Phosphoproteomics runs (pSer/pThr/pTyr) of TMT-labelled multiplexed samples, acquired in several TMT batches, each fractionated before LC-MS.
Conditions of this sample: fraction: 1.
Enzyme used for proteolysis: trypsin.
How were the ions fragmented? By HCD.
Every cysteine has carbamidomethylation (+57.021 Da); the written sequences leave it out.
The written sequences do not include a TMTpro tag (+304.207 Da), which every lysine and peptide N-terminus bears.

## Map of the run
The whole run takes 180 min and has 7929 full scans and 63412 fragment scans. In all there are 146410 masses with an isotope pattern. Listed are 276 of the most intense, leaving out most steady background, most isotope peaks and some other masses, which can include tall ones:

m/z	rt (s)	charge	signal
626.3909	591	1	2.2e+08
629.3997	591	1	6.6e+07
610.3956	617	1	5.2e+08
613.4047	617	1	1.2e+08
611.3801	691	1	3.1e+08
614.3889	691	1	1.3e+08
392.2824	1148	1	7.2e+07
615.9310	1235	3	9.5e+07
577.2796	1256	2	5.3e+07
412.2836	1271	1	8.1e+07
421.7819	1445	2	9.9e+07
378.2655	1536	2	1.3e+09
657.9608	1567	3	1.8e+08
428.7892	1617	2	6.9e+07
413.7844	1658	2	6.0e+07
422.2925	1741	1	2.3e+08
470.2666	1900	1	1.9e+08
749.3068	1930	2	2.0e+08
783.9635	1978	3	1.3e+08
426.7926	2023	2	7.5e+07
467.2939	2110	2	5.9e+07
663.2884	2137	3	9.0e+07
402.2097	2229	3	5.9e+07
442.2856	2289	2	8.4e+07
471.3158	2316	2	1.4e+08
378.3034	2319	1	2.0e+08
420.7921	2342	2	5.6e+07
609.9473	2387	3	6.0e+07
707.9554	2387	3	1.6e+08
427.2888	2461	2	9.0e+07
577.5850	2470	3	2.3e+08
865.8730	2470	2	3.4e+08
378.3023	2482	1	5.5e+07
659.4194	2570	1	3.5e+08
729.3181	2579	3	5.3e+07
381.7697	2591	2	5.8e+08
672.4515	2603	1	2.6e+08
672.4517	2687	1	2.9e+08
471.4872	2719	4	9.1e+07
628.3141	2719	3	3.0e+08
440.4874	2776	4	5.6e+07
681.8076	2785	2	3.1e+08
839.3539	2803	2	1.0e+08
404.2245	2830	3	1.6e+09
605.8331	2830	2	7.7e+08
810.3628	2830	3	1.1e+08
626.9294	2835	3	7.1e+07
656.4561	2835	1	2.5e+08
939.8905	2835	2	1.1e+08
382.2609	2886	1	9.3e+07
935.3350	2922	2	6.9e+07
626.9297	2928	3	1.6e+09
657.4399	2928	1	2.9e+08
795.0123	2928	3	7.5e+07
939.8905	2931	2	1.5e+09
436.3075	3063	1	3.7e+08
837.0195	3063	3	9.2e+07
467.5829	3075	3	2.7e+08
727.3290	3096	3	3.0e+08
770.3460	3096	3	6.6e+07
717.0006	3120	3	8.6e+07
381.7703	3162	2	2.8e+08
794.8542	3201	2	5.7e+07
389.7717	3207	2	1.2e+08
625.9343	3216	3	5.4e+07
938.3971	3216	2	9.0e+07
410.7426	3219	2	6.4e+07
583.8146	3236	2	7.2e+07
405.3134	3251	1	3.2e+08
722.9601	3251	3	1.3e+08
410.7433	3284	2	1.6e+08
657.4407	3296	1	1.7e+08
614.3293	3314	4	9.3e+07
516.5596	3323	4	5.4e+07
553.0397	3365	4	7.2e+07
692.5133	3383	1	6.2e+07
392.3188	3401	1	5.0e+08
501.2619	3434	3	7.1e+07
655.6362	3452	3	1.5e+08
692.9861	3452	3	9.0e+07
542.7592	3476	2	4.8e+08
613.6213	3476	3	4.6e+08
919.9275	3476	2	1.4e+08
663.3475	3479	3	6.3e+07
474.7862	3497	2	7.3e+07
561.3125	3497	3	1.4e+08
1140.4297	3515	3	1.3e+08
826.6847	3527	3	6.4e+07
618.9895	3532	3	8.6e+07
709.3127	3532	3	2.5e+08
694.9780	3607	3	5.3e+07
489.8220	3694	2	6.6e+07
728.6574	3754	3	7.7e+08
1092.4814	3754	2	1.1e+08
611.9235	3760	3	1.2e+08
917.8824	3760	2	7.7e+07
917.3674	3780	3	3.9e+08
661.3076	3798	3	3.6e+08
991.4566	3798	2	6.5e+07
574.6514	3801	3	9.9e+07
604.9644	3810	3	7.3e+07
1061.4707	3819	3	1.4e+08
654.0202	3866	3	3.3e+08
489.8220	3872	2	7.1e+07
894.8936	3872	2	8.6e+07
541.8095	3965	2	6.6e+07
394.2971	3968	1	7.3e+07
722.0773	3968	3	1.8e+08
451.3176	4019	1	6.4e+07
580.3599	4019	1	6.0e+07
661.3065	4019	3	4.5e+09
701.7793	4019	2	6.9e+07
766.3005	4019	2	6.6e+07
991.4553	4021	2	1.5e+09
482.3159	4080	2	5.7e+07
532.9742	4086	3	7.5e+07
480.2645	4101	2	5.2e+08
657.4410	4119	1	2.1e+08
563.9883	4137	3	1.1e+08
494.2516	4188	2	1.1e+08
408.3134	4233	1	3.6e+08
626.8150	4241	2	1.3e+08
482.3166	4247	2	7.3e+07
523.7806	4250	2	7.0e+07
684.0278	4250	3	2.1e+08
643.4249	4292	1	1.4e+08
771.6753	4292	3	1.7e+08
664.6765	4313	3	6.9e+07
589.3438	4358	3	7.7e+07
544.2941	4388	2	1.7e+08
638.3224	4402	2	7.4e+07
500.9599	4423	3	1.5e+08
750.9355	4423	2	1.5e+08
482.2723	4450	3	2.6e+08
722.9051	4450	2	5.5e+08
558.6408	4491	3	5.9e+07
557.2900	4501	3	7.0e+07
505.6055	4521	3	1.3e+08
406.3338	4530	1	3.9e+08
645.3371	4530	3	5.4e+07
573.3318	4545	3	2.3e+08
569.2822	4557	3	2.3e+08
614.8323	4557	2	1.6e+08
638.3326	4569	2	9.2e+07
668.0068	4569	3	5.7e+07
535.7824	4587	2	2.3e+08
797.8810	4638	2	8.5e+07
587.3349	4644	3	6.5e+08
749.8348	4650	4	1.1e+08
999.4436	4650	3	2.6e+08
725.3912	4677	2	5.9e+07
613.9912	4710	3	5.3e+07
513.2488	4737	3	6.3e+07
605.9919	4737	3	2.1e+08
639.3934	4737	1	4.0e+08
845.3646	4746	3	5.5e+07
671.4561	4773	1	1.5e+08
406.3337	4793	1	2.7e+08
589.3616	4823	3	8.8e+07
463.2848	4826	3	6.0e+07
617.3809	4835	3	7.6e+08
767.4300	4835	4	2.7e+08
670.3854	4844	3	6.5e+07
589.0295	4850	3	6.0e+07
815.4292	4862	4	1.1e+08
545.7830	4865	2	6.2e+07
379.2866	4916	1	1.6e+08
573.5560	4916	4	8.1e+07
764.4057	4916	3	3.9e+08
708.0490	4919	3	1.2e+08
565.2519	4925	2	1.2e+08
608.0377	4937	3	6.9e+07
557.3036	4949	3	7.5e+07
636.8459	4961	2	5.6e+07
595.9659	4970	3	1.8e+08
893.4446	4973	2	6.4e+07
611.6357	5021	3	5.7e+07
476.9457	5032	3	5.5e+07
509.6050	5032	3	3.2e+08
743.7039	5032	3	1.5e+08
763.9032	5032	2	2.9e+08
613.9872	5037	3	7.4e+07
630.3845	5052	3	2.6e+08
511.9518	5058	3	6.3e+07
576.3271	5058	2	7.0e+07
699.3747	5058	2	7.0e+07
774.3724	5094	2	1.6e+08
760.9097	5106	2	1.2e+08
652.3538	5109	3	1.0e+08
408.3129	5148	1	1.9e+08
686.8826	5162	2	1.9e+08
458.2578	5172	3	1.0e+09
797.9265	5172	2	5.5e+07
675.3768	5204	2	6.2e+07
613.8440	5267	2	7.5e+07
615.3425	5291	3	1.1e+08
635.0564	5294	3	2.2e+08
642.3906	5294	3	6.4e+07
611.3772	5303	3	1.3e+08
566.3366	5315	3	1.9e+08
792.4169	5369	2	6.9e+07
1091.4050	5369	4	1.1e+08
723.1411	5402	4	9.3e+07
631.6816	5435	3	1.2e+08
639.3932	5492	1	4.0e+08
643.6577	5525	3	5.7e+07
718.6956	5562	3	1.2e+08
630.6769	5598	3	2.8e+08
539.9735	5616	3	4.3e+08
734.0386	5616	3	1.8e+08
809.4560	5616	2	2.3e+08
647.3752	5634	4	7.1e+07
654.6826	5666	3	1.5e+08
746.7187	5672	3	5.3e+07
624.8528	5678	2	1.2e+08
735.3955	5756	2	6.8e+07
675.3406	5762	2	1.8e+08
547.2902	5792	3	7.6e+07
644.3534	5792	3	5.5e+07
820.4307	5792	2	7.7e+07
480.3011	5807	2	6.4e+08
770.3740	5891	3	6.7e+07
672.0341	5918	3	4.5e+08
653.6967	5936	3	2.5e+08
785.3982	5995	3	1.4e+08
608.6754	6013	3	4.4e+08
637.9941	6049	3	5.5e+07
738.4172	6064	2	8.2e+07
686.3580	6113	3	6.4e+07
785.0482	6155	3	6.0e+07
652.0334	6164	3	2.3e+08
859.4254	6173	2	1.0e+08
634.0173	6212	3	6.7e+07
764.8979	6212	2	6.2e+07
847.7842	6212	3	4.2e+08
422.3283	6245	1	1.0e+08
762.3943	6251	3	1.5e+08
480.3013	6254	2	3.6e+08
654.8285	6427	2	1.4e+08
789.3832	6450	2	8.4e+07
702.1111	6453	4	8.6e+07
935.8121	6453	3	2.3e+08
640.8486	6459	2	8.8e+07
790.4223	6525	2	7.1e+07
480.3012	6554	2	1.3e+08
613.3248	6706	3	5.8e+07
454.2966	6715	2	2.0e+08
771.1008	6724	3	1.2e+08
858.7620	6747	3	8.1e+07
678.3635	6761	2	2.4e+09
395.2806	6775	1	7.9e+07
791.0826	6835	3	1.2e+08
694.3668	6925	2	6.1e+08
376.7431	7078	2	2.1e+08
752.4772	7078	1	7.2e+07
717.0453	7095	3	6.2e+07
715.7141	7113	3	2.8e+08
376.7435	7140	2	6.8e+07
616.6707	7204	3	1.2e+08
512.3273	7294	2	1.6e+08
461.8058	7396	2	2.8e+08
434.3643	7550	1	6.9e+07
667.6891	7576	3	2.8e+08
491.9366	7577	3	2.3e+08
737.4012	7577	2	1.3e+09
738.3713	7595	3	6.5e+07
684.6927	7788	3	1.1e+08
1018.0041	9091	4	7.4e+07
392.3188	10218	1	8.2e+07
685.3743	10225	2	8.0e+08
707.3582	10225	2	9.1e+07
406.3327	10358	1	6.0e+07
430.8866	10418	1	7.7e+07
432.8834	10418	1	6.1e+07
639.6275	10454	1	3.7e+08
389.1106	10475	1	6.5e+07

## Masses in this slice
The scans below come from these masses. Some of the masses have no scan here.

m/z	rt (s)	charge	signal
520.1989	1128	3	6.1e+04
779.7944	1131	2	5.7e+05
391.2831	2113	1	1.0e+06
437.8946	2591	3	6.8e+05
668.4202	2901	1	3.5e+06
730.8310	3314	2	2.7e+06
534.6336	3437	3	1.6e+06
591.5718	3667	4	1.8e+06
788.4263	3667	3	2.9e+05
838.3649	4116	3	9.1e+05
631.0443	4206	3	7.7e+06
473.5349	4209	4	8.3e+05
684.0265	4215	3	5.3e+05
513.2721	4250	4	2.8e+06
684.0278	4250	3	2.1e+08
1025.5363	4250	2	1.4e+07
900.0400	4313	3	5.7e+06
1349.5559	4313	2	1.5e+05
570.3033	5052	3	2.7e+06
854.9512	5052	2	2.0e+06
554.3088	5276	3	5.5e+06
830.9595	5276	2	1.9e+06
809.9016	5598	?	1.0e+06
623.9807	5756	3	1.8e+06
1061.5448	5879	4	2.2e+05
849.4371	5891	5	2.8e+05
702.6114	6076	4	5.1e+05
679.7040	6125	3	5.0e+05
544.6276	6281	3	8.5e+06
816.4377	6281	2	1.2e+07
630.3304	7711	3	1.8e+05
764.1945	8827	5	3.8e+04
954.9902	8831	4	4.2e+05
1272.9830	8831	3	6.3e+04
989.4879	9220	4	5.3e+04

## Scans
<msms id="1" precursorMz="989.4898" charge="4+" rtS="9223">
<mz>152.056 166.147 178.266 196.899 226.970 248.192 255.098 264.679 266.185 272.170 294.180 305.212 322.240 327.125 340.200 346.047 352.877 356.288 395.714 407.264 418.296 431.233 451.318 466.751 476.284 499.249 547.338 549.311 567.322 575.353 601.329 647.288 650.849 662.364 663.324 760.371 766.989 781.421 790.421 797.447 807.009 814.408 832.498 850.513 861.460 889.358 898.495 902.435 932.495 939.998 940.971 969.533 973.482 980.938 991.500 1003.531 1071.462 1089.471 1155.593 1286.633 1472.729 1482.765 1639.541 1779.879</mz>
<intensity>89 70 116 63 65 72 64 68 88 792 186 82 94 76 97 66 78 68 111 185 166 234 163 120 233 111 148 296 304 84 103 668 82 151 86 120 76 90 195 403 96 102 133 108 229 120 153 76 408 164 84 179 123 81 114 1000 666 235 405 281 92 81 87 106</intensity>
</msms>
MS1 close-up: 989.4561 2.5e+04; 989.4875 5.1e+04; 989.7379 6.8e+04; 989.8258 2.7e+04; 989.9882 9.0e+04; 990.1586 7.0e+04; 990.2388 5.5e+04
Marked peaks:
| m/z | ion |
|---|---|
| 272.170 | y2 |
| 305.212 | intact tag |
| 418.296 | b1 |
| 547.338 | b2 |
| 549.311 | y5-H3PO4 |
| 647.288 | y5 |
| 662.364 | b3 |
| 760.371 | y6 |
| 790.421 | b4 |
| 832.498 | y8-H3PO4 |
| 861.460 | b5 |
| 932.495 | b6 |
| 1003.531 | b7 |
First choice: LEDQAAAPS(+79.97)SGGLGSLTPSAAGSTSSLAGVGLLPPT(+79.97)PR 30% / LEDQAAAPSS(+79.97)GGLGSLTPSAAGSTSSLAGVGLLPPT(+79.97)PR 25% / LEDQAAAPSSGGLGS(+79.97)LTPSAAGSTSSLAGVGLLPPT(+79.97)PR 10% / LEDQAAAPSSGGLGSLT(+79.97)PSAAGSTSSLAGVGLLPPT(+79.97)PR 5% / something unlisted 30%
The doubt is over which residue is modified.

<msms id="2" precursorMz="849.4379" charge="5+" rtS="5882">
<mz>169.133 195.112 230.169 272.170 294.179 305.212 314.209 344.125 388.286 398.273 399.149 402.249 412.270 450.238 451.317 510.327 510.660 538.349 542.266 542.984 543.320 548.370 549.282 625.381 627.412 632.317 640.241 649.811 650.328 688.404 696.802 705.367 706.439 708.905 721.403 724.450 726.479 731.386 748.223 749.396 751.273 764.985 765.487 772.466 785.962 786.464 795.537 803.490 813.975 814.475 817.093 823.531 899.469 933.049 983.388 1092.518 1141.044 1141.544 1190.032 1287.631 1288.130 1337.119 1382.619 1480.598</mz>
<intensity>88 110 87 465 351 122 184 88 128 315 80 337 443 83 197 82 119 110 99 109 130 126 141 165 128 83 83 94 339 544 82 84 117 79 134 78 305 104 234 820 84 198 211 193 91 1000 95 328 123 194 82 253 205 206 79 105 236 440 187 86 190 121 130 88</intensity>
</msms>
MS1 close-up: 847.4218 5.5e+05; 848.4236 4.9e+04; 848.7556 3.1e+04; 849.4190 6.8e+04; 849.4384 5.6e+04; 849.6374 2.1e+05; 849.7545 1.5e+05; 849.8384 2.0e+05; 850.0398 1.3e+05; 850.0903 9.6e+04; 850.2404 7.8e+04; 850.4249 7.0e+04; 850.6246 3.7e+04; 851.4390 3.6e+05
Marked peaks:
| m/z | ion |
|---|---|
| 272.170 | y2 |
| 294.179 | VPP internal |
| 305.212 | intact tag |
| 399.149 | PEGD internal |
| 542.266 | y6-H3PO4 |
| 549.282 | b2 |
| 627.412 | PPK internal |
| 632.317 | b3-H2O |
| 640.241 | y6 |
| 650.328 | b3 |
| 688.404 | b7²⁺ |
| 705.367 | PTQHLQ internal |
| 721.403 | a4 |
| 726.479 | VPPK internal |
| 731.386 | b4-H2O |
| 749.396 | b4 |
| 751.273 | y7-NH3 |
| 786.464 | b9²⁺ |
| 823.531 | PPKPV internal |
| 933.049 | b12²⁺ |
| 983.388 | y9 |
| 1092.518 | y21-H3PO4²⁺ |
| 1141.044 | y22-H3PO4²⁺ |
| 1141.544 | y22-H3PO4²⁺ M+1 |
| 1190.032 | y22²⁺ |
| 1287.631 | y25-H3PO4²⁺ |
| 1288.130 | y25-H3PO4²⁺ M+1 |
| 1382.619 | y14-H3PO4 |
| 1480.598 | y14 |
First choice: EDTVPPKPVPPVPPPTQHLQPEGDVSQQSGGS(+79.97)PR 85% / EDTVPPKPVPPVPPPTQHLQPEGDVSQQS(+79.97)GGSPR 5%
The doubt is over which residue is modified.

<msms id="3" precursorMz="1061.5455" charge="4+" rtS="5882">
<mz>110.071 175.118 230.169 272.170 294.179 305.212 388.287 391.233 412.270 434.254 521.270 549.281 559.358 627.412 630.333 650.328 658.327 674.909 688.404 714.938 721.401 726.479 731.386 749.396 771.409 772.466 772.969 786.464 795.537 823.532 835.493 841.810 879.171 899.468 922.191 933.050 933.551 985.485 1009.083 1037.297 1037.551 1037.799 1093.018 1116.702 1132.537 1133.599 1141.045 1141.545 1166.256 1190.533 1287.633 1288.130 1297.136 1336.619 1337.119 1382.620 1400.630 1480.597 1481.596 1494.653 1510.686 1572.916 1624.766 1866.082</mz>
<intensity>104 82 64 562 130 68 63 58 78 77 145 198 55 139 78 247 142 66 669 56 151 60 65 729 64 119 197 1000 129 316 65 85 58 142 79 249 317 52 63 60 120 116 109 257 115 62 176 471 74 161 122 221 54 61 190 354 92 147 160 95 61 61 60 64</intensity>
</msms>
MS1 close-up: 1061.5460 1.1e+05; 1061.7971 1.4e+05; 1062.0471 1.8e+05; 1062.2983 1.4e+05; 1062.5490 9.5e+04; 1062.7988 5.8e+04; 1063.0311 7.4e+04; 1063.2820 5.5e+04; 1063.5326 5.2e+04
Same neutral mass as scan 2, in a different charge state and at about the same time. Shared peaks include scan 2's b2, b3, b4, b7²⁺, b9²⁺, b12²⁺, y2 and y14.
Marked peaks:
| m/z | ion |
|---|---|
| 110.071 | immonium H |
| 175.118 | y1 |
| 272.170 | y2 |
| 294.179 | VPP internal |
| 305.212 | intact tag |
| 391.233 | PVPP internal |
| 434.254 | b1 |
| 521.270 | PPPTQ internal |
| 549.281 | b2 |
| 627.412 | PPK internal |
| 650.328 | b3 |
| 658.327 | PPPTQH internal |
| 688.404 | b7²⁺ |
| 721.401 | a4 |
| 726.479 | VPPK internal |
| 731.386 | b4-H2O |
| 749.396 | b4 |
| 786.464 | b9²⁺ |
| 823.532 | PPKPV internal |
| 879.171 | b19³⁺ |
| 933.050 | b12²⁺ |
| 933.551 | b12²⁺ M+1 |
| 1141.045 | y22-H3PO4²⁺ |
| 1141.545 | y22-H3PO4²⁺ M+1 |
| 1287.633 | y25-H3PO4²⁺ |
| 1288.130 | y25-H3PO4²⁺ M+1 |
| 1336.619 | y25²⁺ |
| 1337.119 | y25²⁺ M+1 |
| 1382.620 | y14-H3PO4 |
| 1480.597 | y14 |
| 1481.596 | y14 M+1 |
| 1510.686 | y15-H3PO4 |
First choice: EDTVPPKPVPPVPPPTQHLQPEGDVSQQSGGS(+79.97)PR 75% / EDTVPPKPVPPVPPPTQHLQPEGDVSQQS(+79.97)GGSPR 10% / EDTVPPKPVPPVPPPTQHLQPEGDVS(+79.97)QQSGGSPR 5%
The doubt is over which residue is modified.

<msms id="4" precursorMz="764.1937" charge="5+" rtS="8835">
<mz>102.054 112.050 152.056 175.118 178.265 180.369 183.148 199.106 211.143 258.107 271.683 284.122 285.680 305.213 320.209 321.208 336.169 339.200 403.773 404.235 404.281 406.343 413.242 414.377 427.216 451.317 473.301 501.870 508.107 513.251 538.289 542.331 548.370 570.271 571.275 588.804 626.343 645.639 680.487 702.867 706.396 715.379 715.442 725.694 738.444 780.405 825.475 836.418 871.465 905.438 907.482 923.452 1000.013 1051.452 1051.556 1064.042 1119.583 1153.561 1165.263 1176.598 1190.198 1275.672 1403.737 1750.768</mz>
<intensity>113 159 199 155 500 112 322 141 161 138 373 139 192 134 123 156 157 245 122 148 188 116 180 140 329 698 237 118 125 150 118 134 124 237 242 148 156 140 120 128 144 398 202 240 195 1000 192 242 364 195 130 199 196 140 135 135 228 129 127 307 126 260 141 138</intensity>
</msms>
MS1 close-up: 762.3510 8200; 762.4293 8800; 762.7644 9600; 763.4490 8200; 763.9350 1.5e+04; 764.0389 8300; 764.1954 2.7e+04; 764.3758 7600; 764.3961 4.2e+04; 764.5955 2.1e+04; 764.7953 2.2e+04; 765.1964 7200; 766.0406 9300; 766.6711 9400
Marked peaks:
| m/z | ion |
|---|---|
| 102.054 | immonium E |
| 175.118 | y1 |
| 258.107 | AGE internal |
| 284.122 | GPE internal |
| 305.213 | intact tag |
| 339.200 | PLQ internal |
| 404.281 | b1 |
| 427.216 | PTLD internal |
| 473.301 | b2-H3PO4 |
| 513.251 | y5 |
| 570.271 | y6 |
| 571.275 | b2 |
| 588.804 | y12²⁺ |
| 738.444 | b5-H3PO4 |
| 780.405 | y8 |
| 825.475 | b6-H3PO4 |
| 836.418 | b5 |
| 871.465 | y18²⁺ |
| 905.438 | b6-H2O |
| 923.452 | b6 |
| 1000.013 | y21²⁺ |
| 1064.042 | y23²⁺ |
| 1119.583 | y11 |
| 1176.598 | y12 |
| 1275.672 | y13 |
| 1403.737 | y15 |
First choice: VS(+79.97)PPASPTLDVELGAGEAPLQGAVGPELPLGGSHGR 90%

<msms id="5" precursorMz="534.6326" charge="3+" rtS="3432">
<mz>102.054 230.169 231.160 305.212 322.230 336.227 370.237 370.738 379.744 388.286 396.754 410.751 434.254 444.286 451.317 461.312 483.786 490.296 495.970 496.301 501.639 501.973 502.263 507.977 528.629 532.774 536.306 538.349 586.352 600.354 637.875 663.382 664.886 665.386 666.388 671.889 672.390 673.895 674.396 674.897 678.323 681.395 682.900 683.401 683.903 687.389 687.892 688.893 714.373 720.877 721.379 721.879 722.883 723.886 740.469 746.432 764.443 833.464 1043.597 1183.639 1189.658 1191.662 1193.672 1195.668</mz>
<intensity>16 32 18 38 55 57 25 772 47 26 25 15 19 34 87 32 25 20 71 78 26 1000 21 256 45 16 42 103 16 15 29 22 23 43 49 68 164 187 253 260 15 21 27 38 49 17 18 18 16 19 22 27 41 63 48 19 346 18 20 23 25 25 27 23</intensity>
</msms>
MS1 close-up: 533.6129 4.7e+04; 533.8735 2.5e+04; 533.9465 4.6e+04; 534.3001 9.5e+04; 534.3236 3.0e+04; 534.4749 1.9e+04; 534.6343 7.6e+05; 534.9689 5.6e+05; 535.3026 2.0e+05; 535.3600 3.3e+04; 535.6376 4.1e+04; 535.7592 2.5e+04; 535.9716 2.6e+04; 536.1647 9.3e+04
Marked peaks: no assignments
First choice: none found

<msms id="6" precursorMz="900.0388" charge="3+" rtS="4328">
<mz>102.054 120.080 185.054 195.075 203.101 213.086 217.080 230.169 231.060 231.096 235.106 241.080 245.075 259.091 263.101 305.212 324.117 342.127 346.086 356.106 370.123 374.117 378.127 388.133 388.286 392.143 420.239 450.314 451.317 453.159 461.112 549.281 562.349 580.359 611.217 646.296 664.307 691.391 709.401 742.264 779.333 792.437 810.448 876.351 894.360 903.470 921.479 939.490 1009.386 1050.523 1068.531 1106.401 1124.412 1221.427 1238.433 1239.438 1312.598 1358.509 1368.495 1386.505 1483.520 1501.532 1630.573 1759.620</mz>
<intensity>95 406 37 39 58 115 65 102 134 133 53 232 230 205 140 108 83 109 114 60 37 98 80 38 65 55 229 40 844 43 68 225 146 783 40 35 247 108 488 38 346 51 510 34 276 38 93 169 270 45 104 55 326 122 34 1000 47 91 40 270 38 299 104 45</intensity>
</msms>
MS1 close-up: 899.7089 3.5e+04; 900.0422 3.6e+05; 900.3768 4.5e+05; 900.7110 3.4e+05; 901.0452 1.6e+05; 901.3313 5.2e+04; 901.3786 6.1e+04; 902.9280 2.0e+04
Marked peaks:
| m/z | ion |
|---|---|
| 102.054 | immonium E |
| 120.080 | immonium F |
| 203.101 | ET-CO internal |
| 213.086 | ET-H2O internal |
| 217.080 | ED-CO internal |
| 231.060 | DD internal |
| 231.096 | ET internal |
| 235.106 | DF-CO internal |
| 241.080 | EE-H2O internal |
| 245.075 | ED internal |
| 259.091 | EE internal |
| 263.101 | DF internal |
| 305.212 | intact tag |
| 346.086 | DDD internal |
| 356.106 | DEE-H2O internal |
| 370.123 | EEE-H2O internal |
| 374.117 | DEE internal |
| 378.127 | DDF internal |
| 388.133 | EEE internal |
| 392.143 | FDE internal |
| 420.239 | b1 |
| 451.317 | y1 |
| 461.112 | DDDD internal |
| 549.281 | b2 |
| 562.349 | y2-H2O |
| 580.359 | y2 |
| 646.296 | b3-H2O |
| 664.307 | b3 |
| 691.391 | y3-H2O |
| 709.401 | y3 |
| 779.333 | b4 |
| 792.437 | y4-H2O |
| 810.448 | y4 |
| 876.351 | b5-H2O |
| 894.360 | b5 |
| 921.479 | y5-H2O |
| 939.490 | y5 |
| 1009.386 | b6 |
| 1050.523 | y6-H2O |
| 1068.531 | y6 |
| 1106.401 | b7-H2O |
| 1124.412 | b7 |
| 1221.427 | b8-H2O |
| 1239.438 | b8 |
| 1312.598 | y8 |
| 1358.509 | a9 |
| 1368.495 | b9-H2O |
| 1386.505 | b9 |
| 1483.520 | b10-H2O |
| 1501.532 | b10 |
| 1630.573 | b11 |
| 1759.620 | b12 |
First choice: DEDDDDDDFDEEETEEK 99%

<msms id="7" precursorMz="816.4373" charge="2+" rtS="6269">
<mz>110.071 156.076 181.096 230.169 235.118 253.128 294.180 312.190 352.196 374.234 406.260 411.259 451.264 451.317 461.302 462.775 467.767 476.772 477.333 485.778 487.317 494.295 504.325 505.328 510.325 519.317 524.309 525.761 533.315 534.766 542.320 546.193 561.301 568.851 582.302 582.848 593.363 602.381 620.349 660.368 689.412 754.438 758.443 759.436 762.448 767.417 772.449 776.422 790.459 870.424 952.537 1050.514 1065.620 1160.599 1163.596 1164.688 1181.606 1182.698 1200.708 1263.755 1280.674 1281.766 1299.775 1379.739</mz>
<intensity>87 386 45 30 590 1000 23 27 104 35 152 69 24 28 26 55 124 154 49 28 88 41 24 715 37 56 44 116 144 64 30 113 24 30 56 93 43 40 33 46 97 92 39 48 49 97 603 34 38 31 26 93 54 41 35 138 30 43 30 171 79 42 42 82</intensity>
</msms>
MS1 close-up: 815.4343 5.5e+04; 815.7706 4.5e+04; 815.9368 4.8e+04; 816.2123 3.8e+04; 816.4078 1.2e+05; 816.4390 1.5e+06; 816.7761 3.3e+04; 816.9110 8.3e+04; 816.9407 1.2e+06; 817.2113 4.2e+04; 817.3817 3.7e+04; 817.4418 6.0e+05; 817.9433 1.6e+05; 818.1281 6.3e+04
Marked peaks:
| m/z | ion |
|---|---|
| 110.071 | immonium H |
| 156.076 | y1 |
| 235.118 | y2-H2O |
| 253.128 | y2 |
| 294.180 | PTL-H2O internal |
| 312.190 | PTL internal |
| 352.196 | y3 |
| 406.260 | b1 |
| 411.259 | PTLV internal |
| 451.264 | y4 |
| 477.333 | a2 |
| 487.317 | b2-H2O |
| 505.328 | b2 |
| 510.325 | PTLVV internal |
| 602.381 | b3 |
| 689.412 | b4 |
| 762.448 | y7 |
| 772.449 | b5-H3PO4 |
| 870.424 | b5 |
| 1050.514 | b7-H2O |
| 1163.596 | b8-H2O |
| 1181.606 | b8 |
| 1182.698 | b9-H3PO4 |
| 1280.674 | b9 |
| 1281.766 | b10-H3PO4 |
| 1379.739 | b10 |
First choice: TVPST(+79.97)PTLVVPH 95%

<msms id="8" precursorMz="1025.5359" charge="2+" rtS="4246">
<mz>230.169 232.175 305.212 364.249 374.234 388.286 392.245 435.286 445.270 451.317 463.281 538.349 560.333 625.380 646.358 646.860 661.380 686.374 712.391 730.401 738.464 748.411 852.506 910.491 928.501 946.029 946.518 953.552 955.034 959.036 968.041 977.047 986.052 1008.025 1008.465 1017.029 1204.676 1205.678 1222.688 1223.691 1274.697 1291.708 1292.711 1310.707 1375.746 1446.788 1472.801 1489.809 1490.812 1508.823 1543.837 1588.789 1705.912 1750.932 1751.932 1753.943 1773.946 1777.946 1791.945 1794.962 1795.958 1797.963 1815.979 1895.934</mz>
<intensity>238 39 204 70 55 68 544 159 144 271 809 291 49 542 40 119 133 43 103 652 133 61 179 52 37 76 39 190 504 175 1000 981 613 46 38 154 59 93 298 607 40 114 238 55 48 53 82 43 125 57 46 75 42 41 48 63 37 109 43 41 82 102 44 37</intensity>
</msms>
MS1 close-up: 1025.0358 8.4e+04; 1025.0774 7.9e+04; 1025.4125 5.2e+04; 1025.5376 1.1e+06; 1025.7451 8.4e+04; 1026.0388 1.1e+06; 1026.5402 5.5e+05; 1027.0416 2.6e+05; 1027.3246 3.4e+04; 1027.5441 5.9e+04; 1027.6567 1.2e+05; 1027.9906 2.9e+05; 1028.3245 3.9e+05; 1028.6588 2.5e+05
Marked peaks:
| m/z | ion |
|---|---|
| 305.212 | intact tag |
| 364.249 | a1 |
| 392.245 | b1 |
| 435.286 | a2 |
| 445.270 | b2-H2O |
| 451.317 | y1 |
| 463.281 | b2 |
| 538.349 | y2 |
| 560.333 | b3 |
| 625.380 | y3 |
| 646.358 | y10-H3PO4²⁺ |
| 661.380 | b4 |
| 730.401 | b5-H3PO4 |
| 738.464 | y4 |
| 852.506 | y5 |
| 928.501 | b7-H3PO4 |
| 953.552 | y6 |
| 1008.465 | b7-H2O |
| 1017.029 | parent-NH3²⁺ |
| 1204.676 | y9-H2O |
| 1222.688 | y9 |
| 1291.708 | y10-H3PO4 |
| 1489.809 | y12-H3PO4 |
First choice: SAPTS(+79.97)PTATNISSK 98%

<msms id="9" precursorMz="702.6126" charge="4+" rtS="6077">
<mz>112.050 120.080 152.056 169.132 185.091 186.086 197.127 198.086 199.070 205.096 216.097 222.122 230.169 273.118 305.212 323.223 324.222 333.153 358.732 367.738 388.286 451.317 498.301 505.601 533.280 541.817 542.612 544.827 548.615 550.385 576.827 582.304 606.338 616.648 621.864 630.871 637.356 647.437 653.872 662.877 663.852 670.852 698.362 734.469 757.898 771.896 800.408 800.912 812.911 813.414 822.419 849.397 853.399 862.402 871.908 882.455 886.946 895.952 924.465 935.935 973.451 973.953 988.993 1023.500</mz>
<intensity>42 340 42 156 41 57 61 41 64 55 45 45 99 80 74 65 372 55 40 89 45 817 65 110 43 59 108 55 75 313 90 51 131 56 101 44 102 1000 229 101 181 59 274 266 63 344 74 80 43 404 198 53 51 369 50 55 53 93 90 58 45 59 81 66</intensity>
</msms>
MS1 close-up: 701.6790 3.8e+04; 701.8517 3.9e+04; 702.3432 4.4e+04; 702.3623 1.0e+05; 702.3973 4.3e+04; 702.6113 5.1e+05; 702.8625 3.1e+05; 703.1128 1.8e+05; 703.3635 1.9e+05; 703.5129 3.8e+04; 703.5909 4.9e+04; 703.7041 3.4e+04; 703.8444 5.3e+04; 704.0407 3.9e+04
Marked peaks:
| m/z | ion |
|---|---|
| 120.080 | immonium F |
| 169.132 | PV-CO internal |
| 185.091 | SP internal |
| 186.086 | GQ internal |
| 197.127 | PV internal |
| 198.086 | QS-H2O internal |
| 205.096 | FG internal |
| 216.097 | QS internal |
| 273.118 | GQS internal |
| 305.212 | intact tag |
| 324.222 | y3²⁺ |
| 333.153 | FGQ internal |
| 358.732 | y4-H2O²⁺ |
| 367.738 | y4²⁺ |
| 451.317 | y1 |
| 498.301 | b3²⁺ |
| 541.817 | b4²⁺ |
| 550.385 | y2 |
| 606.338 | b5²⁺ |
| 647.437 | y3 |
| 663.852 | b6²⁺ |
| 734.469 | y4 |
| 771.896 | b8-H3PO4²⁺ |
| 822.419 | b9-H3PO4²⁺ |
| 862.402 | b9-H2O²⁺ |
| 895.952 | b10-H3PO4²⁺ |
| 924.465 | b11-H3PO4²⁺ |
| 935.935 | b10-H2O²⁺ |
| 973.451 | b11²⁺ |
| 973.953 | b11²⁺ M+1 |
First choice: KEESEDS(+79.97)FTFGQSPVK 98%

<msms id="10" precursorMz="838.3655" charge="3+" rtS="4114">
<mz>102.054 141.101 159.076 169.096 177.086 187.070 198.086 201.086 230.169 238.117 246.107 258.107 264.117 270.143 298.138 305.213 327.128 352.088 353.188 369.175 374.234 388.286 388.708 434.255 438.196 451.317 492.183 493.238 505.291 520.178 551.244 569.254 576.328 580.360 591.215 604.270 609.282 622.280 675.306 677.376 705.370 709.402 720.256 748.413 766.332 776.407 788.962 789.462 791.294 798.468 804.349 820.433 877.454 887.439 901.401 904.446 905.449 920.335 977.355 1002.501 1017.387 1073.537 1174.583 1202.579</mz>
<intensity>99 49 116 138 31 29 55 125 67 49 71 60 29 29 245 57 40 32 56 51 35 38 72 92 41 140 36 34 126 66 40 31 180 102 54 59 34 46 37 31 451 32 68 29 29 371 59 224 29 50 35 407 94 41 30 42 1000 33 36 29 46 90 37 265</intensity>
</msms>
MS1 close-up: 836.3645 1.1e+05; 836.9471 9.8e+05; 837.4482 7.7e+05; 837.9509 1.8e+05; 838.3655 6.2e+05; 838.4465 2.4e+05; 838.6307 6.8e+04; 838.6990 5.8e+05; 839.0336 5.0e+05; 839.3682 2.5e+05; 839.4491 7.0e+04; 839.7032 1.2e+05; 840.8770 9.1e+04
Marked peaks:
| m/z | ion |
|---|---|
| 102.054 | immonium E |
| 141.101 | PA-CO internal |
| 159.076 | y2-H2O |
| 169.096 | PA internal |
| 177.086 | y2 |
| 187.070 | EG internal |
| 201.086 | AE internal |
| 246.107 | y3-H2O |
| 258.107 | AEG internal |
| 264.117 | y3 |
| 298.138 | AEP internal |
| 305.213 | intact tag |
| 352.088 | PSS(+79.97) internal |
| 369.175 | AEPA internal |
| 434.255 | b1 |
| 505.291 | b2 |
| 520.178 | PSS(+79.97)PA internal |
| 569.254 | PAAEAE internal |
| 576.328 | b3 |
| 591.215 | PSS(+79.97)PAA internal |
| 677.376 | a4 |
| 705.370 | b4 |
| 748.413 | a5 |
| 776.407 | b5 |
| 877.454 | a6 |
| 887.439 | b6-H2O |
| 905.449 | b6 |
| 1002.501 | b7 |
| 1073.537 | b8 |
| 1174.583 | a9 |
| 1202.579 | b9 |
First choice: EAAEAEPAEPSS(+79.97)PAAEAEGASAS 80% / EAAEAEPAEPS(+79.97)SPAAEAEGASAS 15%
The doubt is over which residue is modified.

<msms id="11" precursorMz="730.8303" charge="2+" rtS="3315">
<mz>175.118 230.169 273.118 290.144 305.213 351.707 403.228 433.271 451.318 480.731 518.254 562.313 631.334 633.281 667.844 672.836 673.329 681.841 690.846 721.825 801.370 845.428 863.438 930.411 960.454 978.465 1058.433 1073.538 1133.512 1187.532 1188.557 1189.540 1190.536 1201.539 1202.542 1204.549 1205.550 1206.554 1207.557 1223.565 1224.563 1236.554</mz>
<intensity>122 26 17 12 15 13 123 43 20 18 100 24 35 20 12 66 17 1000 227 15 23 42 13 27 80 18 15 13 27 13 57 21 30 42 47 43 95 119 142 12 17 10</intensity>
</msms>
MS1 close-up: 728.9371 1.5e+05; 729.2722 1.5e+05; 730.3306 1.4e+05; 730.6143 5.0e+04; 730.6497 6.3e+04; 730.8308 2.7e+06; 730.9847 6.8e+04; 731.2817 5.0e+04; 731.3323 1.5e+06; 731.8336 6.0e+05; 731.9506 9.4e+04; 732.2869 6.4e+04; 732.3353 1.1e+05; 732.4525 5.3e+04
Marked peaks:
| m/z | ion |
|---|---|
| 175.118 | y1 |
| 273.118 | y2-NH3 |
| 290.144 | y2 |
| 305.213 | intact tag |
| 403.228 | y3 |
| 433.271 | b1 |
| 518.254 | y4 |
| 562.313 | b2 |
| 631.334 | b3-H3PO4 |
| 633.281 | y5 |
| 681.841 | parent-H3PO4²⁺ |
| 721.825 | parent-H2O²⁺ |
| 801.370 | y7-H3PO4 |
| 845.428 | b5-H3PO4 |
| 930.411 | y8-H3PO4 |
| 960.454 | b6-H3PO4 |
| 1058.433 | b6 |
| 1073.538 | b7-H3PO4 |
| 1188.557 | b8-H3PO4 |
First choice: QES(+79.97)VDDLDR 98%

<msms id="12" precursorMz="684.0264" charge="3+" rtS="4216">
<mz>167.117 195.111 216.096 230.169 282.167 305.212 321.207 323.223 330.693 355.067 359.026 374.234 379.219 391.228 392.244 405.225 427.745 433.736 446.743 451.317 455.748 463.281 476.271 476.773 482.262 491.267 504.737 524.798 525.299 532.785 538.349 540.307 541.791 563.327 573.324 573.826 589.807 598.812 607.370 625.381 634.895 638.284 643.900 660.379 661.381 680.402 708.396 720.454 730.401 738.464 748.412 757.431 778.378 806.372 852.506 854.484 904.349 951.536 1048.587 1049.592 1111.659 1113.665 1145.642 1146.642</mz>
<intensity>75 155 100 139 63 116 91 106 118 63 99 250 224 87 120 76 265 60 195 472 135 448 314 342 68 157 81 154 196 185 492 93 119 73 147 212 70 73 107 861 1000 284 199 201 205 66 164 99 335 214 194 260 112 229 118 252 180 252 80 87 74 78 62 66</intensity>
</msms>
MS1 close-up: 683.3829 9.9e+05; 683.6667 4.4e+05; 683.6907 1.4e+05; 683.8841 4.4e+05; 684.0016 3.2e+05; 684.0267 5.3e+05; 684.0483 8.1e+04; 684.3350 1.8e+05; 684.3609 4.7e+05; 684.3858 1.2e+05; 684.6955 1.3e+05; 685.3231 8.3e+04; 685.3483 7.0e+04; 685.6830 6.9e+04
The same neutral mass as scan 8, at another charge and at about the same time. A modification may sit on another residue here, which would move the fragments between the two sites. The peaks in common include scan 8's b1, b2, b4, y1, y2, y3, y4 and y5.
Marked peaks:
| m/z | ion |
|---|---|
| 305.212 | intact tag |
| 392.244 | b1 |
| 451.317 | y1 |
| 463.281 | b2 |
| 538.349 | y2 |
| 607.370 | y3-H2O |
| 625.381 | y3 |
| 661.381 | b4 |
| 720.454 | y4-H2O |
| 730.401 | b5-H2O |
| 738.464 | y4 |
| 748.412 | b5 |
| 852.506 | y5 |
First choice: SAPTSPT(+79.97)ATNISSK 50% / SAPTSPTAT(+79.97)NISSK 25% / SAPTS(+79.97)PTATNISSK 25%
The doubt is over which residue is modified.

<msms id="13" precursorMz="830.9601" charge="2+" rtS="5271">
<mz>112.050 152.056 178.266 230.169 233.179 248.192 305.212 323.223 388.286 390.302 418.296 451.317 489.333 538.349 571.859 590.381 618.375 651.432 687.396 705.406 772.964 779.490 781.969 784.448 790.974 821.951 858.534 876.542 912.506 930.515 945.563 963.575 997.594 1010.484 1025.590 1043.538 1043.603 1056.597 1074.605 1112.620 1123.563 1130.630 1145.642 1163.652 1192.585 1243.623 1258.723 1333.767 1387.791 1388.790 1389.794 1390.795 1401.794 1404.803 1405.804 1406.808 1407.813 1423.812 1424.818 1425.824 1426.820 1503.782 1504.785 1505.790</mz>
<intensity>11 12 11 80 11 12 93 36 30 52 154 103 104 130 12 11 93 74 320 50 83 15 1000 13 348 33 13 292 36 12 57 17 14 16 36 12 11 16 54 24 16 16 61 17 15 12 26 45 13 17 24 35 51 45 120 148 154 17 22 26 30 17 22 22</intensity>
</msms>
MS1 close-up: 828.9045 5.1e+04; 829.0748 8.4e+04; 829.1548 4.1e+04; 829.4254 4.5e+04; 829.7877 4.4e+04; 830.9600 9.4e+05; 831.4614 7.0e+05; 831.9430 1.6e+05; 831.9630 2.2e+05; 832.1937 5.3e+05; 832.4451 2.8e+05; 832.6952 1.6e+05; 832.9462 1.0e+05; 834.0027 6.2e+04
Marked peaks:
| m/z | ion |
|---|---|
| 305.212 | intact tag |
| 390.302 | a1 |
| 418.296 | b1 |
| 451.317 | y1 |
| 489.333 | b2 |
| 538.349 | y2 |
| 590.381 | a3 |
| 618.375 | b3 |
| 651.432 | y3 |
| 687.396 | b4-H3PO4 |
| 779.490 | y4 |
| 781.969 | parent-H3PO4²⁺ |
| 784.448 | b5-H3PO4 |
| 821.951 | parent-H2O²⁺ |
| 858.534 | y5-H2O |
| 876.542 | y5 |
| 912.506 | b6-H3PO4 |
| 945.563 | y6-H3PO4 |
| 1010.484 | b6 |
| 1025.590 | b7-H3PO4 |
| 1043.538 | y6 |
| 1074.605 | y7-H3PO4 |
| 1112.620 | b8-H3PO4 |
| 1123.563 | b7 |
| 1145.642 | y8-H3PO4 |
| 1192.585 | b8-H2O |
| 1243.623 | y8 |
First choice: LAES(+79.97)PQLSK 98%

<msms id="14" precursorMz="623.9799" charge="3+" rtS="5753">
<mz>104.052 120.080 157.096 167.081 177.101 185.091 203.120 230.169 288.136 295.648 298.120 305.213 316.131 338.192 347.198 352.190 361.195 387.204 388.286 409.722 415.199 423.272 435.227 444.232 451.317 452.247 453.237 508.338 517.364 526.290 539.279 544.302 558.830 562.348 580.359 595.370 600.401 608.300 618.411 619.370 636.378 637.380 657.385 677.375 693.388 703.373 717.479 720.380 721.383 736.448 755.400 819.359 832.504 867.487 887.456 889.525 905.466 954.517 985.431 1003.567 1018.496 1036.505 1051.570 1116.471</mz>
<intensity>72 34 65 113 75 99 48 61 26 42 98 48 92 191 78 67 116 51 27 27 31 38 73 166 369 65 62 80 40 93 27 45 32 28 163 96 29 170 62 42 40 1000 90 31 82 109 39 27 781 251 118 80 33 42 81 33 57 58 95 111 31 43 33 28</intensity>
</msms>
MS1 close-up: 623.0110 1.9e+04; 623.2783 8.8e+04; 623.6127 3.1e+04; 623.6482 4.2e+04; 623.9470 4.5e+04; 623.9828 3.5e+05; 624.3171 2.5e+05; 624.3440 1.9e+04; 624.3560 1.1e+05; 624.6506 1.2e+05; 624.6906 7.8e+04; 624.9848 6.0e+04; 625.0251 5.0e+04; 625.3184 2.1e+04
Marked peaks:
| m/z | ion |
|---|---|
| 104.052 | immonium M |
| 157.096 | VG internal |
| 167.081 | PS-H2O internal |
| 185.091 | PS internal |
| 288.136 | MVG internal |
| 298.120 | PSM-H2O internal |
| 305.213 | intact tag |
| 316.131 | PSM internal |
| 415.199 | PSMV internal |
| 451.317 | y1 |
| 452.247 | b1 |
| 526.290 | y7²⁺ |
| 539.279 | b2 |
| 562.348 | y2-H2O |
| 580.359 | y2 |
| 608.300 | b3-H3PO4 |
| 619.370 | y3-H2O |
| 637.380 | y3 |
| 721.383 | b4-H3PO4 |
| 736.448 | y4 |
| 819.359 | b4 |
| 867.487 | y5 |
| 905.466 | b6-H3PO4 |
| 954.517 | y6 |
| 985.431 | b6-H2O |
| 1036.505 | b7-H3PO4 |
| 1051.570 | y7 |
| 1116.471 | b7-H2O |
First choice: M(+15.99)SS(+79.97)IPSMVGEK 95%

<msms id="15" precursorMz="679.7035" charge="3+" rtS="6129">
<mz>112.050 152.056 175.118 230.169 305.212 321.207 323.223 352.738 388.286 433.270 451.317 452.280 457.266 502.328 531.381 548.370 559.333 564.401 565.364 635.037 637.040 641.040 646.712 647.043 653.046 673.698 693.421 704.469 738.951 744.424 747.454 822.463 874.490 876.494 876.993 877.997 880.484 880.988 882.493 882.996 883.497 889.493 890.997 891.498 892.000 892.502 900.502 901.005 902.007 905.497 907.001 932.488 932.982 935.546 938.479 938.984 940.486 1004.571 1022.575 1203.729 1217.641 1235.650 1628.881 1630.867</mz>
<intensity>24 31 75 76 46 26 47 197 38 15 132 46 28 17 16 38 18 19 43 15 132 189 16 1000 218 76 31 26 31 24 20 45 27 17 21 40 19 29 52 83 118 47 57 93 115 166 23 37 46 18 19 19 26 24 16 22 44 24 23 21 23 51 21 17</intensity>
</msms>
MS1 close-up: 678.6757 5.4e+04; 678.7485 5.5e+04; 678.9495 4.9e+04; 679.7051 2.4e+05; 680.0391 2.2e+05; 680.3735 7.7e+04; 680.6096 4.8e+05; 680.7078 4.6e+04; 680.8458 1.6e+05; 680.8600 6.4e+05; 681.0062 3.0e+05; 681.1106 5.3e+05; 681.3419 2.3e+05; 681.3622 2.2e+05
Marked peaks:
| m/z | ion |
|---|---|
| 175.118 | y1 |
| 305.212 | intact tag |
| 352.738 | y3²⁺ |
| 452.280 | b1 |
| 559.333 | y8-H3PO4²⁺ |
| 565.364 | b2 |
| 647.043 | parent-H3PO4³⁺ |
| 673.698 | parent-H2O³⁺ |
| 693.421 | b3 |
| 704.469 | y3 |
| 744.424 | y11-H3PO4²⁺ |
| 822.463 | b4 |
| 935.546 | b5 |
| 940.486 | y5-H2O |
| 1004.571 | b6-H2O |
| 1022.575 | b6 |
| 1235.650 | b9-H3PO4 |
First choice: FIQELSGSS(+79.97)PKR 75% / FIQELSGS(+79.97)SPKR 20%
The doubt is over which residue is modified.

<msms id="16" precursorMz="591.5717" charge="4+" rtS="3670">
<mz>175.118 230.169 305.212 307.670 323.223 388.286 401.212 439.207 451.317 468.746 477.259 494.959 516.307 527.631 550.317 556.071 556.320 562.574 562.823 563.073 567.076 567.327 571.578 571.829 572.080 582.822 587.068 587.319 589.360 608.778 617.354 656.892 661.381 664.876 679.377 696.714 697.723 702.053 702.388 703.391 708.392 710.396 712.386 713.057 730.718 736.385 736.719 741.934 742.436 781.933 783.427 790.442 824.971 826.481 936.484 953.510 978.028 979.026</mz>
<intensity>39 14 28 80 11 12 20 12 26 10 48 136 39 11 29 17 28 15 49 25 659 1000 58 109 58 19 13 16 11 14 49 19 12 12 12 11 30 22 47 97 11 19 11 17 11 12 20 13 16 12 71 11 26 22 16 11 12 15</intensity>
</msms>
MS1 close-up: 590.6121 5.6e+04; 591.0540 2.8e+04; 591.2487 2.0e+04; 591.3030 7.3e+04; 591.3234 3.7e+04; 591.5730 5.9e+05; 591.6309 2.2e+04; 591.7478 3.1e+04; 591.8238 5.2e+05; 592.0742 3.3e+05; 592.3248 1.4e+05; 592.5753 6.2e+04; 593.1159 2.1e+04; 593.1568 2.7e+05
Marked peaks:
| m/z | ion |
|---|---|
| 175.118 | y1 |
| 305.212 | intact tag |
| 307.670 | y5²⁺ |
| 401.212 | y3 |
| 468.746 | y8-NH3²⁺ |
| 477.259 | y8²⁺ |
| 494.959 | y10³⁺ |
| 516.307 | b2 |
| 567.076 | parent-H3PO4⁴⁺ |
| 567.327 | parent-H3PO4⁴⁺ M+1 |
| 587.068 | parent-H2O⁴⁺ |
| 587.319 | parent-NH3⁴⁺ |
| 589.360 | a3 |
| 617.354 | b3 |
| 656.892 | b7-H3PO4²⁺ |
| 741.934 | y10²⁺ |
| 742.436 | y10²⁺ M+1 |
| 783.427 | b5-H3PO4 |
| 824.971 | y12-H3PO4²⁺ |
| 826.481 | b10-H3PO4²⁺ |
| 936.484 | y8-NH3 |
| 953.510 | y8 |
First choice: PNTPS(+79.97)PKPLEGRPER 99%

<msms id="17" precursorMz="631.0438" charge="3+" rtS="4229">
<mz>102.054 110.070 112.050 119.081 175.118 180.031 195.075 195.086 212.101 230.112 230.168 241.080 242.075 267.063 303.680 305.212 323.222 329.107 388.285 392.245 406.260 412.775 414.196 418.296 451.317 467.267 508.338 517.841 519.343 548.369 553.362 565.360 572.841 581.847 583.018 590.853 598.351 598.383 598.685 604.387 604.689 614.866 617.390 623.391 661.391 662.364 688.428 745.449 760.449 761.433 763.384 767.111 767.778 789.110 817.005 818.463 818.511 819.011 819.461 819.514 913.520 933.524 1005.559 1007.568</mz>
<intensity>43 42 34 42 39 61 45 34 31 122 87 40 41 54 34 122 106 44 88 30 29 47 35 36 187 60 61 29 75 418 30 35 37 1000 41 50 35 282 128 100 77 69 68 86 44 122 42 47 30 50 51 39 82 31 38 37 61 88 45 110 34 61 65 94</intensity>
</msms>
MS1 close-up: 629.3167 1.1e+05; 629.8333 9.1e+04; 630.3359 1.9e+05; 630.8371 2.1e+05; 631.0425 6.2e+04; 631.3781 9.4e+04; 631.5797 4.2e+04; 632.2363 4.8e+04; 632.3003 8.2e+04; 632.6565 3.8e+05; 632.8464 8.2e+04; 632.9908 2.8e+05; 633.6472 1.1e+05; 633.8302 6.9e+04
Marked peaks:
| m/z | ion |
|---|---|
| 305.212 | intact tag |
| 392.245 | b1 |
| 412.775 | b2²⁺ |
| 451.317 | y1 |
| 517.841 | b4²⁺ |
| 548.369 | y2 |
| 553.362 | b5²⁺ |
| 598.383 | parent-H3PO4³⁺ |
| 617.390 | y3-H3PO4 |
| 623.391 | b7-H3PO4²⁺ |
| 688.428 | y4-H3PO4 |
First choice: SKPLAAS(+79.97)PK 99%

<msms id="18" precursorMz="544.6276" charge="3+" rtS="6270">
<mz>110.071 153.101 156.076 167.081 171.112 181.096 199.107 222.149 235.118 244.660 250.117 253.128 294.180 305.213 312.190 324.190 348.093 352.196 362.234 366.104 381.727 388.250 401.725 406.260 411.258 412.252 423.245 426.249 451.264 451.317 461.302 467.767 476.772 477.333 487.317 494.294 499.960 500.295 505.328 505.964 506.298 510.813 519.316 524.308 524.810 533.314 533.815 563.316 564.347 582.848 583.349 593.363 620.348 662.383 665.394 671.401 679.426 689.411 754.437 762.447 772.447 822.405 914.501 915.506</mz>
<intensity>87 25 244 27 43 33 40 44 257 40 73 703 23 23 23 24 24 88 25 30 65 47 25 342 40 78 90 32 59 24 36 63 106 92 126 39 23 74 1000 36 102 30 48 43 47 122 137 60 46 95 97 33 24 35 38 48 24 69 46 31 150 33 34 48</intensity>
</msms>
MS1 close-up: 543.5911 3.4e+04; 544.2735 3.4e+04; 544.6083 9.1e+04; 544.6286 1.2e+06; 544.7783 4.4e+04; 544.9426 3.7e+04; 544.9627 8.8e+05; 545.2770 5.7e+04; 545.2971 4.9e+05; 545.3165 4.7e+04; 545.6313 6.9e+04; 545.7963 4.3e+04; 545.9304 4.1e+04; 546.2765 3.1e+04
The same neutral mass as scan 7, at another charge and at about the same time. Recurring here: scan 7's b1, b2, b4, y1, y2, y3, y4 and y7.
Marked peaks:
| m/z | ion |
|---|---|
| 110.071 | immonium H |
| 156.076 | y1 |
| 171.112 | PT-CO internal |
| 181.096 | PT-H2O internal |
| 199.107 | PT internal |
| 235.118 | y2-H2O |
| 253.128 | y2 |
| 294.180 | PTL-H2O internal |
| 305.213 | intact tag |
| 312.190 | PTL internal |
| 348.093 | PST(+79.97)-H2O internal |
| 352.196 | y3 |
| 366.104 | PST(+79.97) internal |
| 381.727 | y7²⁺ |
| 406.260 | b1 |
| 411.258 | PTLV internal |
| 423.245 | y8-H3PO4²⁺ |
| 451.264 | y4 |
| 477.333 | a2 |
| 487.317 | b2-H2O |
| 505.328 | b2 |
| 564.347 | y5 |
| 665.394 | y6 |
| 671.401 | b4-H2O |
| 689.411 | b4 |
| 762.447 | y7 |
| 772.447 | b5-H3PO4 |
First choice: TVPST(+79.97)PTLVVPH 98%

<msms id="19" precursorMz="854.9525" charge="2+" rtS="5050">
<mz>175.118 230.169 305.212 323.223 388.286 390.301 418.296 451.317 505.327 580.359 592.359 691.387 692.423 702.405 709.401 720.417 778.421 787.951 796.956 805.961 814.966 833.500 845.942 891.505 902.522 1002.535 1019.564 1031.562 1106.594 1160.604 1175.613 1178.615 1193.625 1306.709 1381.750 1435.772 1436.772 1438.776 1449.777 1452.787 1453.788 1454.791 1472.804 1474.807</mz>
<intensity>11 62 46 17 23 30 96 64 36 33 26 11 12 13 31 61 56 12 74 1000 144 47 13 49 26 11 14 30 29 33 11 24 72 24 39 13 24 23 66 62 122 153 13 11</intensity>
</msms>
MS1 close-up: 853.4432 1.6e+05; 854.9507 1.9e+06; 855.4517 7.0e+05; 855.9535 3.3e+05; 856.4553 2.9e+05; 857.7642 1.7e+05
Marked peaks:
| m/z | ion |
|---|---|
| 305.212 | intact tag |
| 390.301 | a1 |
| 418.296 | b1 |
| 451.317 | y1 |
| 505.327 | b2 |
| 580.359 | y2 |
| 592.359 | b3 |
| 691.387 | y3-H2O |
| 692.423 | a4 |
| 702.405 | b4-H2O |
| 709.401 | y3 |
| 720.417 | b4 |
| 778.421 | y4-H3PO4 |
| 805.961 | parent-H3PO4²⁺ |
| 833.500 | b5 |
| 845.942 | parent-H2O²⁺ |
| 891.505 | y5-H3PO4 |
| 902.522 | b6-H3PO4 |
| 1019.564 | y6-H3PO4 |
| 1031.562 | b7-H3PO4 |
| 1106.594 | y7-H3PO4 |
| 1160.604 | b8-H3PO4 |
| 1193.625 | y8-H3PO4 |
First choice: LSSQLS(+79.97)EEK 99%

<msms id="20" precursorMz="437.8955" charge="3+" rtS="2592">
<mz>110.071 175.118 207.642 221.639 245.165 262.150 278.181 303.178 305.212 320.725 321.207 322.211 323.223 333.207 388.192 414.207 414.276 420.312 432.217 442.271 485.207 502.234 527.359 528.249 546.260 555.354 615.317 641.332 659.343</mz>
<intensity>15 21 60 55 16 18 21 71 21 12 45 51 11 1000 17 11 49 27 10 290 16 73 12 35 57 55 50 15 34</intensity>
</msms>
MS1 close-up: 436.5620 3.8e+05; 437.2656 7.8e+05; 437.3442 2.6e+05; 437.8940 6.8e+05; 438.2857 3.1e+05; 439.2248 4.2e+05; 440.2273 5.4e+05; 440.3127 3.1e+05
Marked peaks:
| m/z | ion |
|---|---|
| 110.071 | immonium H |
| 175.118 | y1 |
| 221.639 | b1²⁺ |
| 262.150 | y2 |
| 278.181 | b2²⁺ |
| 305.212 | intact tag |
| 414.276 | a1 |
| 432.217 | parent-NH3³⁺ |
| 442.271 | b1 |
| 527.359 | a2 |
| 546.260 | y5-H3PO4 |
| 555.354 | b2 |
| 659.343 | y6-H3PO4 |
First choice: HIINTS(+79.97)SR 65% / HIINT(+79.97)SSR 30%
The doubt is over which residue is modified.

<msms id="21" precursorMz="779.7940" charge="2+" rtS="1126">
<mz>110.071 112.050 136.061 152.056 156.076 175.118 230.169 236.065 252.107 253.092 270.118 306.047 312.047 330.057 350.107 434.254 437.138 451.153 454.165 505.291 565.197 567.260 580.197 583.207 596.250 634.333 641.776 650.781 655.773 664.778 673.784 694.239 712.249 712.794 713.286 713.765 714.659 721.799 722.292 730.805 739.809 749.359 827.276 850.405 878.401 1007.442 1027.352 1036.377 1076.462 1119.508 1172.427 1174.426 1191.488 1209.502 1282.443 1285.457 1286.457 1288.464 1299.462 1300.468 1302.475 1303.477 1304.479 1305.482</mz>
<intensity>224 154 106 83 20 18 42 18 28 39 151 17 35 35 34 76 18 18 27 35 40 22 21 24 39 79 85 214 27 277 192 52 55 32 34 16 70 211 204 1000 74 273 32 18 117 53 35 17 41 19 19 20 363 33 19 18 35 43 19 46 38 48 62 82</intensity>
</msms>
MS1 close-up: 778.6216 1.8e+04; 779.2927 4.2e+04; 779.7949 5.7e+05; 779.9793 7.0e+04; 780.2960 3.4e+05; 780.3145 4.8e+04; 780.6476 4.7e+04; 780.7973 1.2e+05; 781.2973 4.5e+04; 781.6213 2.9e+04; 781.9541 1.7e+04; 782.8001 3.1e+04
Marked peaks:
| m/z | ion |
|---|---|
| 110.071 | immonium H |
| 252.107 | y2-H2O |
| 253.092 | y2-NH3 |
| 270.118 | y2 |
| 434.254 | b1 |
| 454.165 | y4-H3PO4 |
| 505.291 | b2 |
| 583.207 | y5-H3PO4 |
| 634.333 | b3 |
| 664.778 | b9-H3PO4²⁺ |
| 712.249 | y6-H3PO4 |
| 713.765 | b9²⁺ |
| 730.805 | parent-H3PO4²⁺ |
| 749.359 | b4 |
| 827.276 | y7-H3PO4 |
| 850.405 | a5 |
| 878.401 | b5 |
| 1007.442 | b6 |
| 1027.352 | y9-H3PO4 |
| 1076.462 | b7-H3PO4 |
| 1191.488 | b8-H3PO4 |
First choice: EAEDEES(+79.97)DHN 99%

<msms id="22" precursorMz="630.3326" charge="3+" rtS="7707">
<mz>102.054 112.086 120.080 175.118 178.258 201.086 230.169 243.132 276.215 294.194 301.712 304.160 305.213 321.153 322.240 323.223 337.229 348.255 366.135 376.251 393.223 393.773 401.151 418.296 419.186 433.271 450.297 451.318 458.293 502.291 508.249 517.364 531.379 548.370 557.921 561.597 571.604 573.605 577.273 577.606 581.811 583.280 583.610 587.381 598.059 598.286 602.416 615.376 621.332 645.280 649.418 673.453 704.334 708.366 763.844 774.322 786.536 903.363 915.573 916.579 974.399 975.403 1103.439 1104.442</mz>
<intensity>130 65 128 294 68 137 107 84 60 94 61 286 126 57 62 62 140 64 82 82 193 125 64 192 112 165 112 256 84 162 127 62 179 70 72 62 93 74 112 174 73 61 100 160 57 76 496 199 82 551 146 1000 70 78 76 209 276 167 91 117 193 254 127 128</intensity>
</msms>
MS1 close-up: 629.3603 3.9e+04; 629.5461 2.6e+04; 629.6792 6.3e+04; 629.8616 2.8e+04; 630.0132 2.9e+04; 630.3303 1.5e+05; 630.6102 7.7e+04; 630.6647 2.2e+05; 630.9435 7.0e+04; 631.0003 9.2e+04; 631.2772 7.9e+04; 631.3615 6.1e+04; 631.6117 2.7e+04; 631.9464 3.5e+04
Marked peaks:
| m/z | ion |
|---|---|
| 102.054 | immonium E |
| 112.086 | immonium R-NH3 |
| 175.118 | y1 |
| 201.086 | EA internal |
| 243.132 | LE internal |
| 304.160 | y2 |
| 305.213 | intact tag |
| 418.296 | b1 |
| 419.186 | y3 |
| 531.379 | b2 |
| 602.416 | b3 |
| 645.280 | y5 |
| 673.453 | b4 |
| 774.322 | y6 |
| 786.536 | b5 |
| 903.363 | y7 |
| 915.573 | b6 |
| 974.399 | y8 |
| 1103.439 | y9 |
| 1104.442 | y9 M+1 |
First choice: LLAALEAEEPEDER 99%

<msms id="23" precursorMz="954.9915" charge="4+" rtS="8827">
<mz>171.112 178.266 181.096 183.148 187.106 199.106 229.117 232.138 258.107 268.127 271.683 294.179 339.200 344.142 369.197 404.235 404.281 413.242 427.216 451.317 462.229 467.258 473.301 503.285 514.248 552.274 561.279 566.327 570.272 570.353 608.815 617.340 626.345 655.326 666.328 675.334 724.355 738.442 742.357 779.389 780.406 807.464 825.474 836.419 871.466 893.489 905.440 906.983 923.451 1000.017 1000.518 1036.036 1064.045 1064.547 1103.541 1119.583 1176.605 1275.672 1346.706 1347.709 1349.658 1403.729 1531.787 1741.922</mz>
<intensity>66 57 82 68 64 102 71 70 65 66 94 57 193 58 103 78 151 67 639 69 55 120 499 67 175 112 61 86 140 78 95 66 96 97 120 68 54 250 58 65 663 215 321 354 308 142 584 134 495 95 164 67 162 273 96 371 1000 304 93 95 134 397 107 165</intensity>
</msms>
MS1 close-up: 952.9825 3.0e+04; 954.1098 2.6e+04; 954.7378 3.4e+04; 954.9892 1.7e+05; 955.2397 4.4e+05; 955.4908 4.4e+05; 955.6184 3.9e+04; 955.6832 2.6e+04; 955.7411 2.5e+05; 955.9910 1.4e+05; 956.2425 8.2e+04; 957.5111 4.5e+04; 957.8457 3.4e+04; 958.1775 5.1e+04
Same neutral mass as scan 4, at another charge and at about the same time. The peaks in common include scan 4's y8, y11, y12, y13, y15, y18²⁺, y21²⁺ and y23²⁺.
Marked peaks:
| m/z | ion |
|---|---|
| 171.112 | LG internal |
| 181.096 | PT-H2O internal |
| 199.106 | PT internal |
| 229.117 | LD internal |
| 232.138 | y2 |
| 258.107 | AGE internal |
| 339.200 | PLQ internal |
| 344.142 | DVE internal |
| 369.197 | y3 |
| 404.281 | b1 |
| 427.216 | PTLD internal |
| 467.258 | PLQGA internal |
| 473.301 | b2-H3PO4 |
| 566.327 | PLQGAV internal |
| 570.272 | y6 |
| 570.353 | b3-H3PO4 |
| 655.326 | PTLDVE internal |
| 666.328 | y7-NH3 |
| 738.442 | b5-H3PO4 |
| 780.406 | y8 |
| 825.474 | b6-H3PO4 |
| 836.419 | b5 |
| 871.466 | y18²⁺ |
| 893.489 | y9 |
| 905.440 | b6-H2O |
| 906.983 | y19²⁺ |
| 923.451 | b6 |
| 1000.017 | y21²⁺ |
| 1000.518 | y21²⁺ M+1 |
| 1064.045 | y23²⁺ |
| 1064.547 | y23²⁺ M+1 |
| 1103.541 | b8-H2O |
| 1119.583 | y11 |
| 1176.605 | y12 |
| 1275.672 | y13 |
| 1346.706 | y14 |
| 1347.709 | y14 M+1 |
| 1349.658 | b10 |
| 1403.729 | y15 |
| 1531.787 | y16 |
| 1741.922 | y18 |
First choice: VS(+79.97)PPASPTLDVELGAGEAPLQGAVGPELPLGGSHGR 99%

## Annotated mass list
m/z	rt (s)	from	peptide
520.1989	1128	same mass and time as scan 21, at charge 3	EAEDEES(+79.97)DHN
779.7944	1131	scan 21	EAEDEES(+79.97)DHN
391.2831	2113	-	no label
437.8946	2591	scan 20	HIINTS(+79.97)SR (site uncertain)
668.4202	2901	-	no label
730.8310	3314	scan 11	QES(+79.97)VDDLDR
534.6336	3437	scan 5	no label
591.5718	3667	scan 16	PNTPS(+79.97)PKPLEGRPER
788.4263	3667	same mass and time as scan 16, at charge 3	PNTPS(+79.97)PKPLEGRPER
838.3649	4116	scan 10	EAAEAEPAEPSS(+79.97)PAAEAEGASAS (site uncertain)
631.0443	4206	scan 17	SKPLAAS(+79.97)PK
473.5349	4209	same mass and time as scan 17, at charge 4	SKPLAAS(+79.97)PK
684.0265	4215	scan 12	SAPTSPT(+79.97)ATNISSK (site uncertain)
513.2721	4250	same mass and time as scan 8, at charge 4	SAPTS(+79.97)PTATNISSK
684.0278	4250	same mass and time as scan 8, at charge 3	SAPTS(+79.97)PTATNISSK
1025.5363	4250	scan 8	SAPTS(+79.97)PTATNISSK
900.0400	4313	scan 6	DEDDDDDDFDEEETEEK
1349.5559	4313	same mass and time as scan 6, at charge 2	DEDDDDDDFDEEETEEK
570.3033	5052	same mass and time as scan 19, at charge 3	LSSQLS(+79.97)EEK
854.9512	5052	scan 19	LSSQLS(+79.97)EEK
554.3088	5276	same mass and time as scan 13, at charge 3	LAES(+79.97)PQLSK
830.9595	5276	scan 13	LAES(+79.97)PQLSK
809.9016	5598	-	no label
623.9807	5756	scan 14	M(+15.99)SS(+79.97)IPSMVGEK
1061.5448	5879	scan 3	EDTVPPKPVPPVPPPTQHLQPEGDVSQQSGGS(+79.97)PR (site uncertain)
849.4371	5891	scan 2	EDTVPPKPVPPVPPPTQHLQPEGDVSQQSGGS(+79.97)PR (site uncertain)
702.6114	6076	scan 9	KEESEDS(+79.97)FTFGQSPVK
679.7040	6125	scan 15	FIQELSGSS(+79.97)PKR (site uncertain)
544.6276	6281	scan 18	TVPST(+79.97)PTLVVPH
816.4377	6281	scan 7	TVPST(+79.97)PTLVVPH
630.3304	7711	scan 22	LLAALEAEEPEDER
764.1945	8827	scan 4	VS(+79.97)PPASPTLDVELGAGEAPLQGAVGPELPLGGSHGR
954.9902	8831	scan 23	VS(+79.97)PPASPTLDVELGAGEAPLQGAVGPELPLGGSHGR
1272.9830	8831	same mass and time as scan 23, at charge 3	VS(+79.97)PPASPTLDVELGAGEAPLQGAVGPELPLGGSHGR
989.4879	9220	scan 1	LEDQAAAPS(+79.97)SGGLGSLTPSAAGSTSSLAGVGLLPPT(+79.97)PR (only a guess)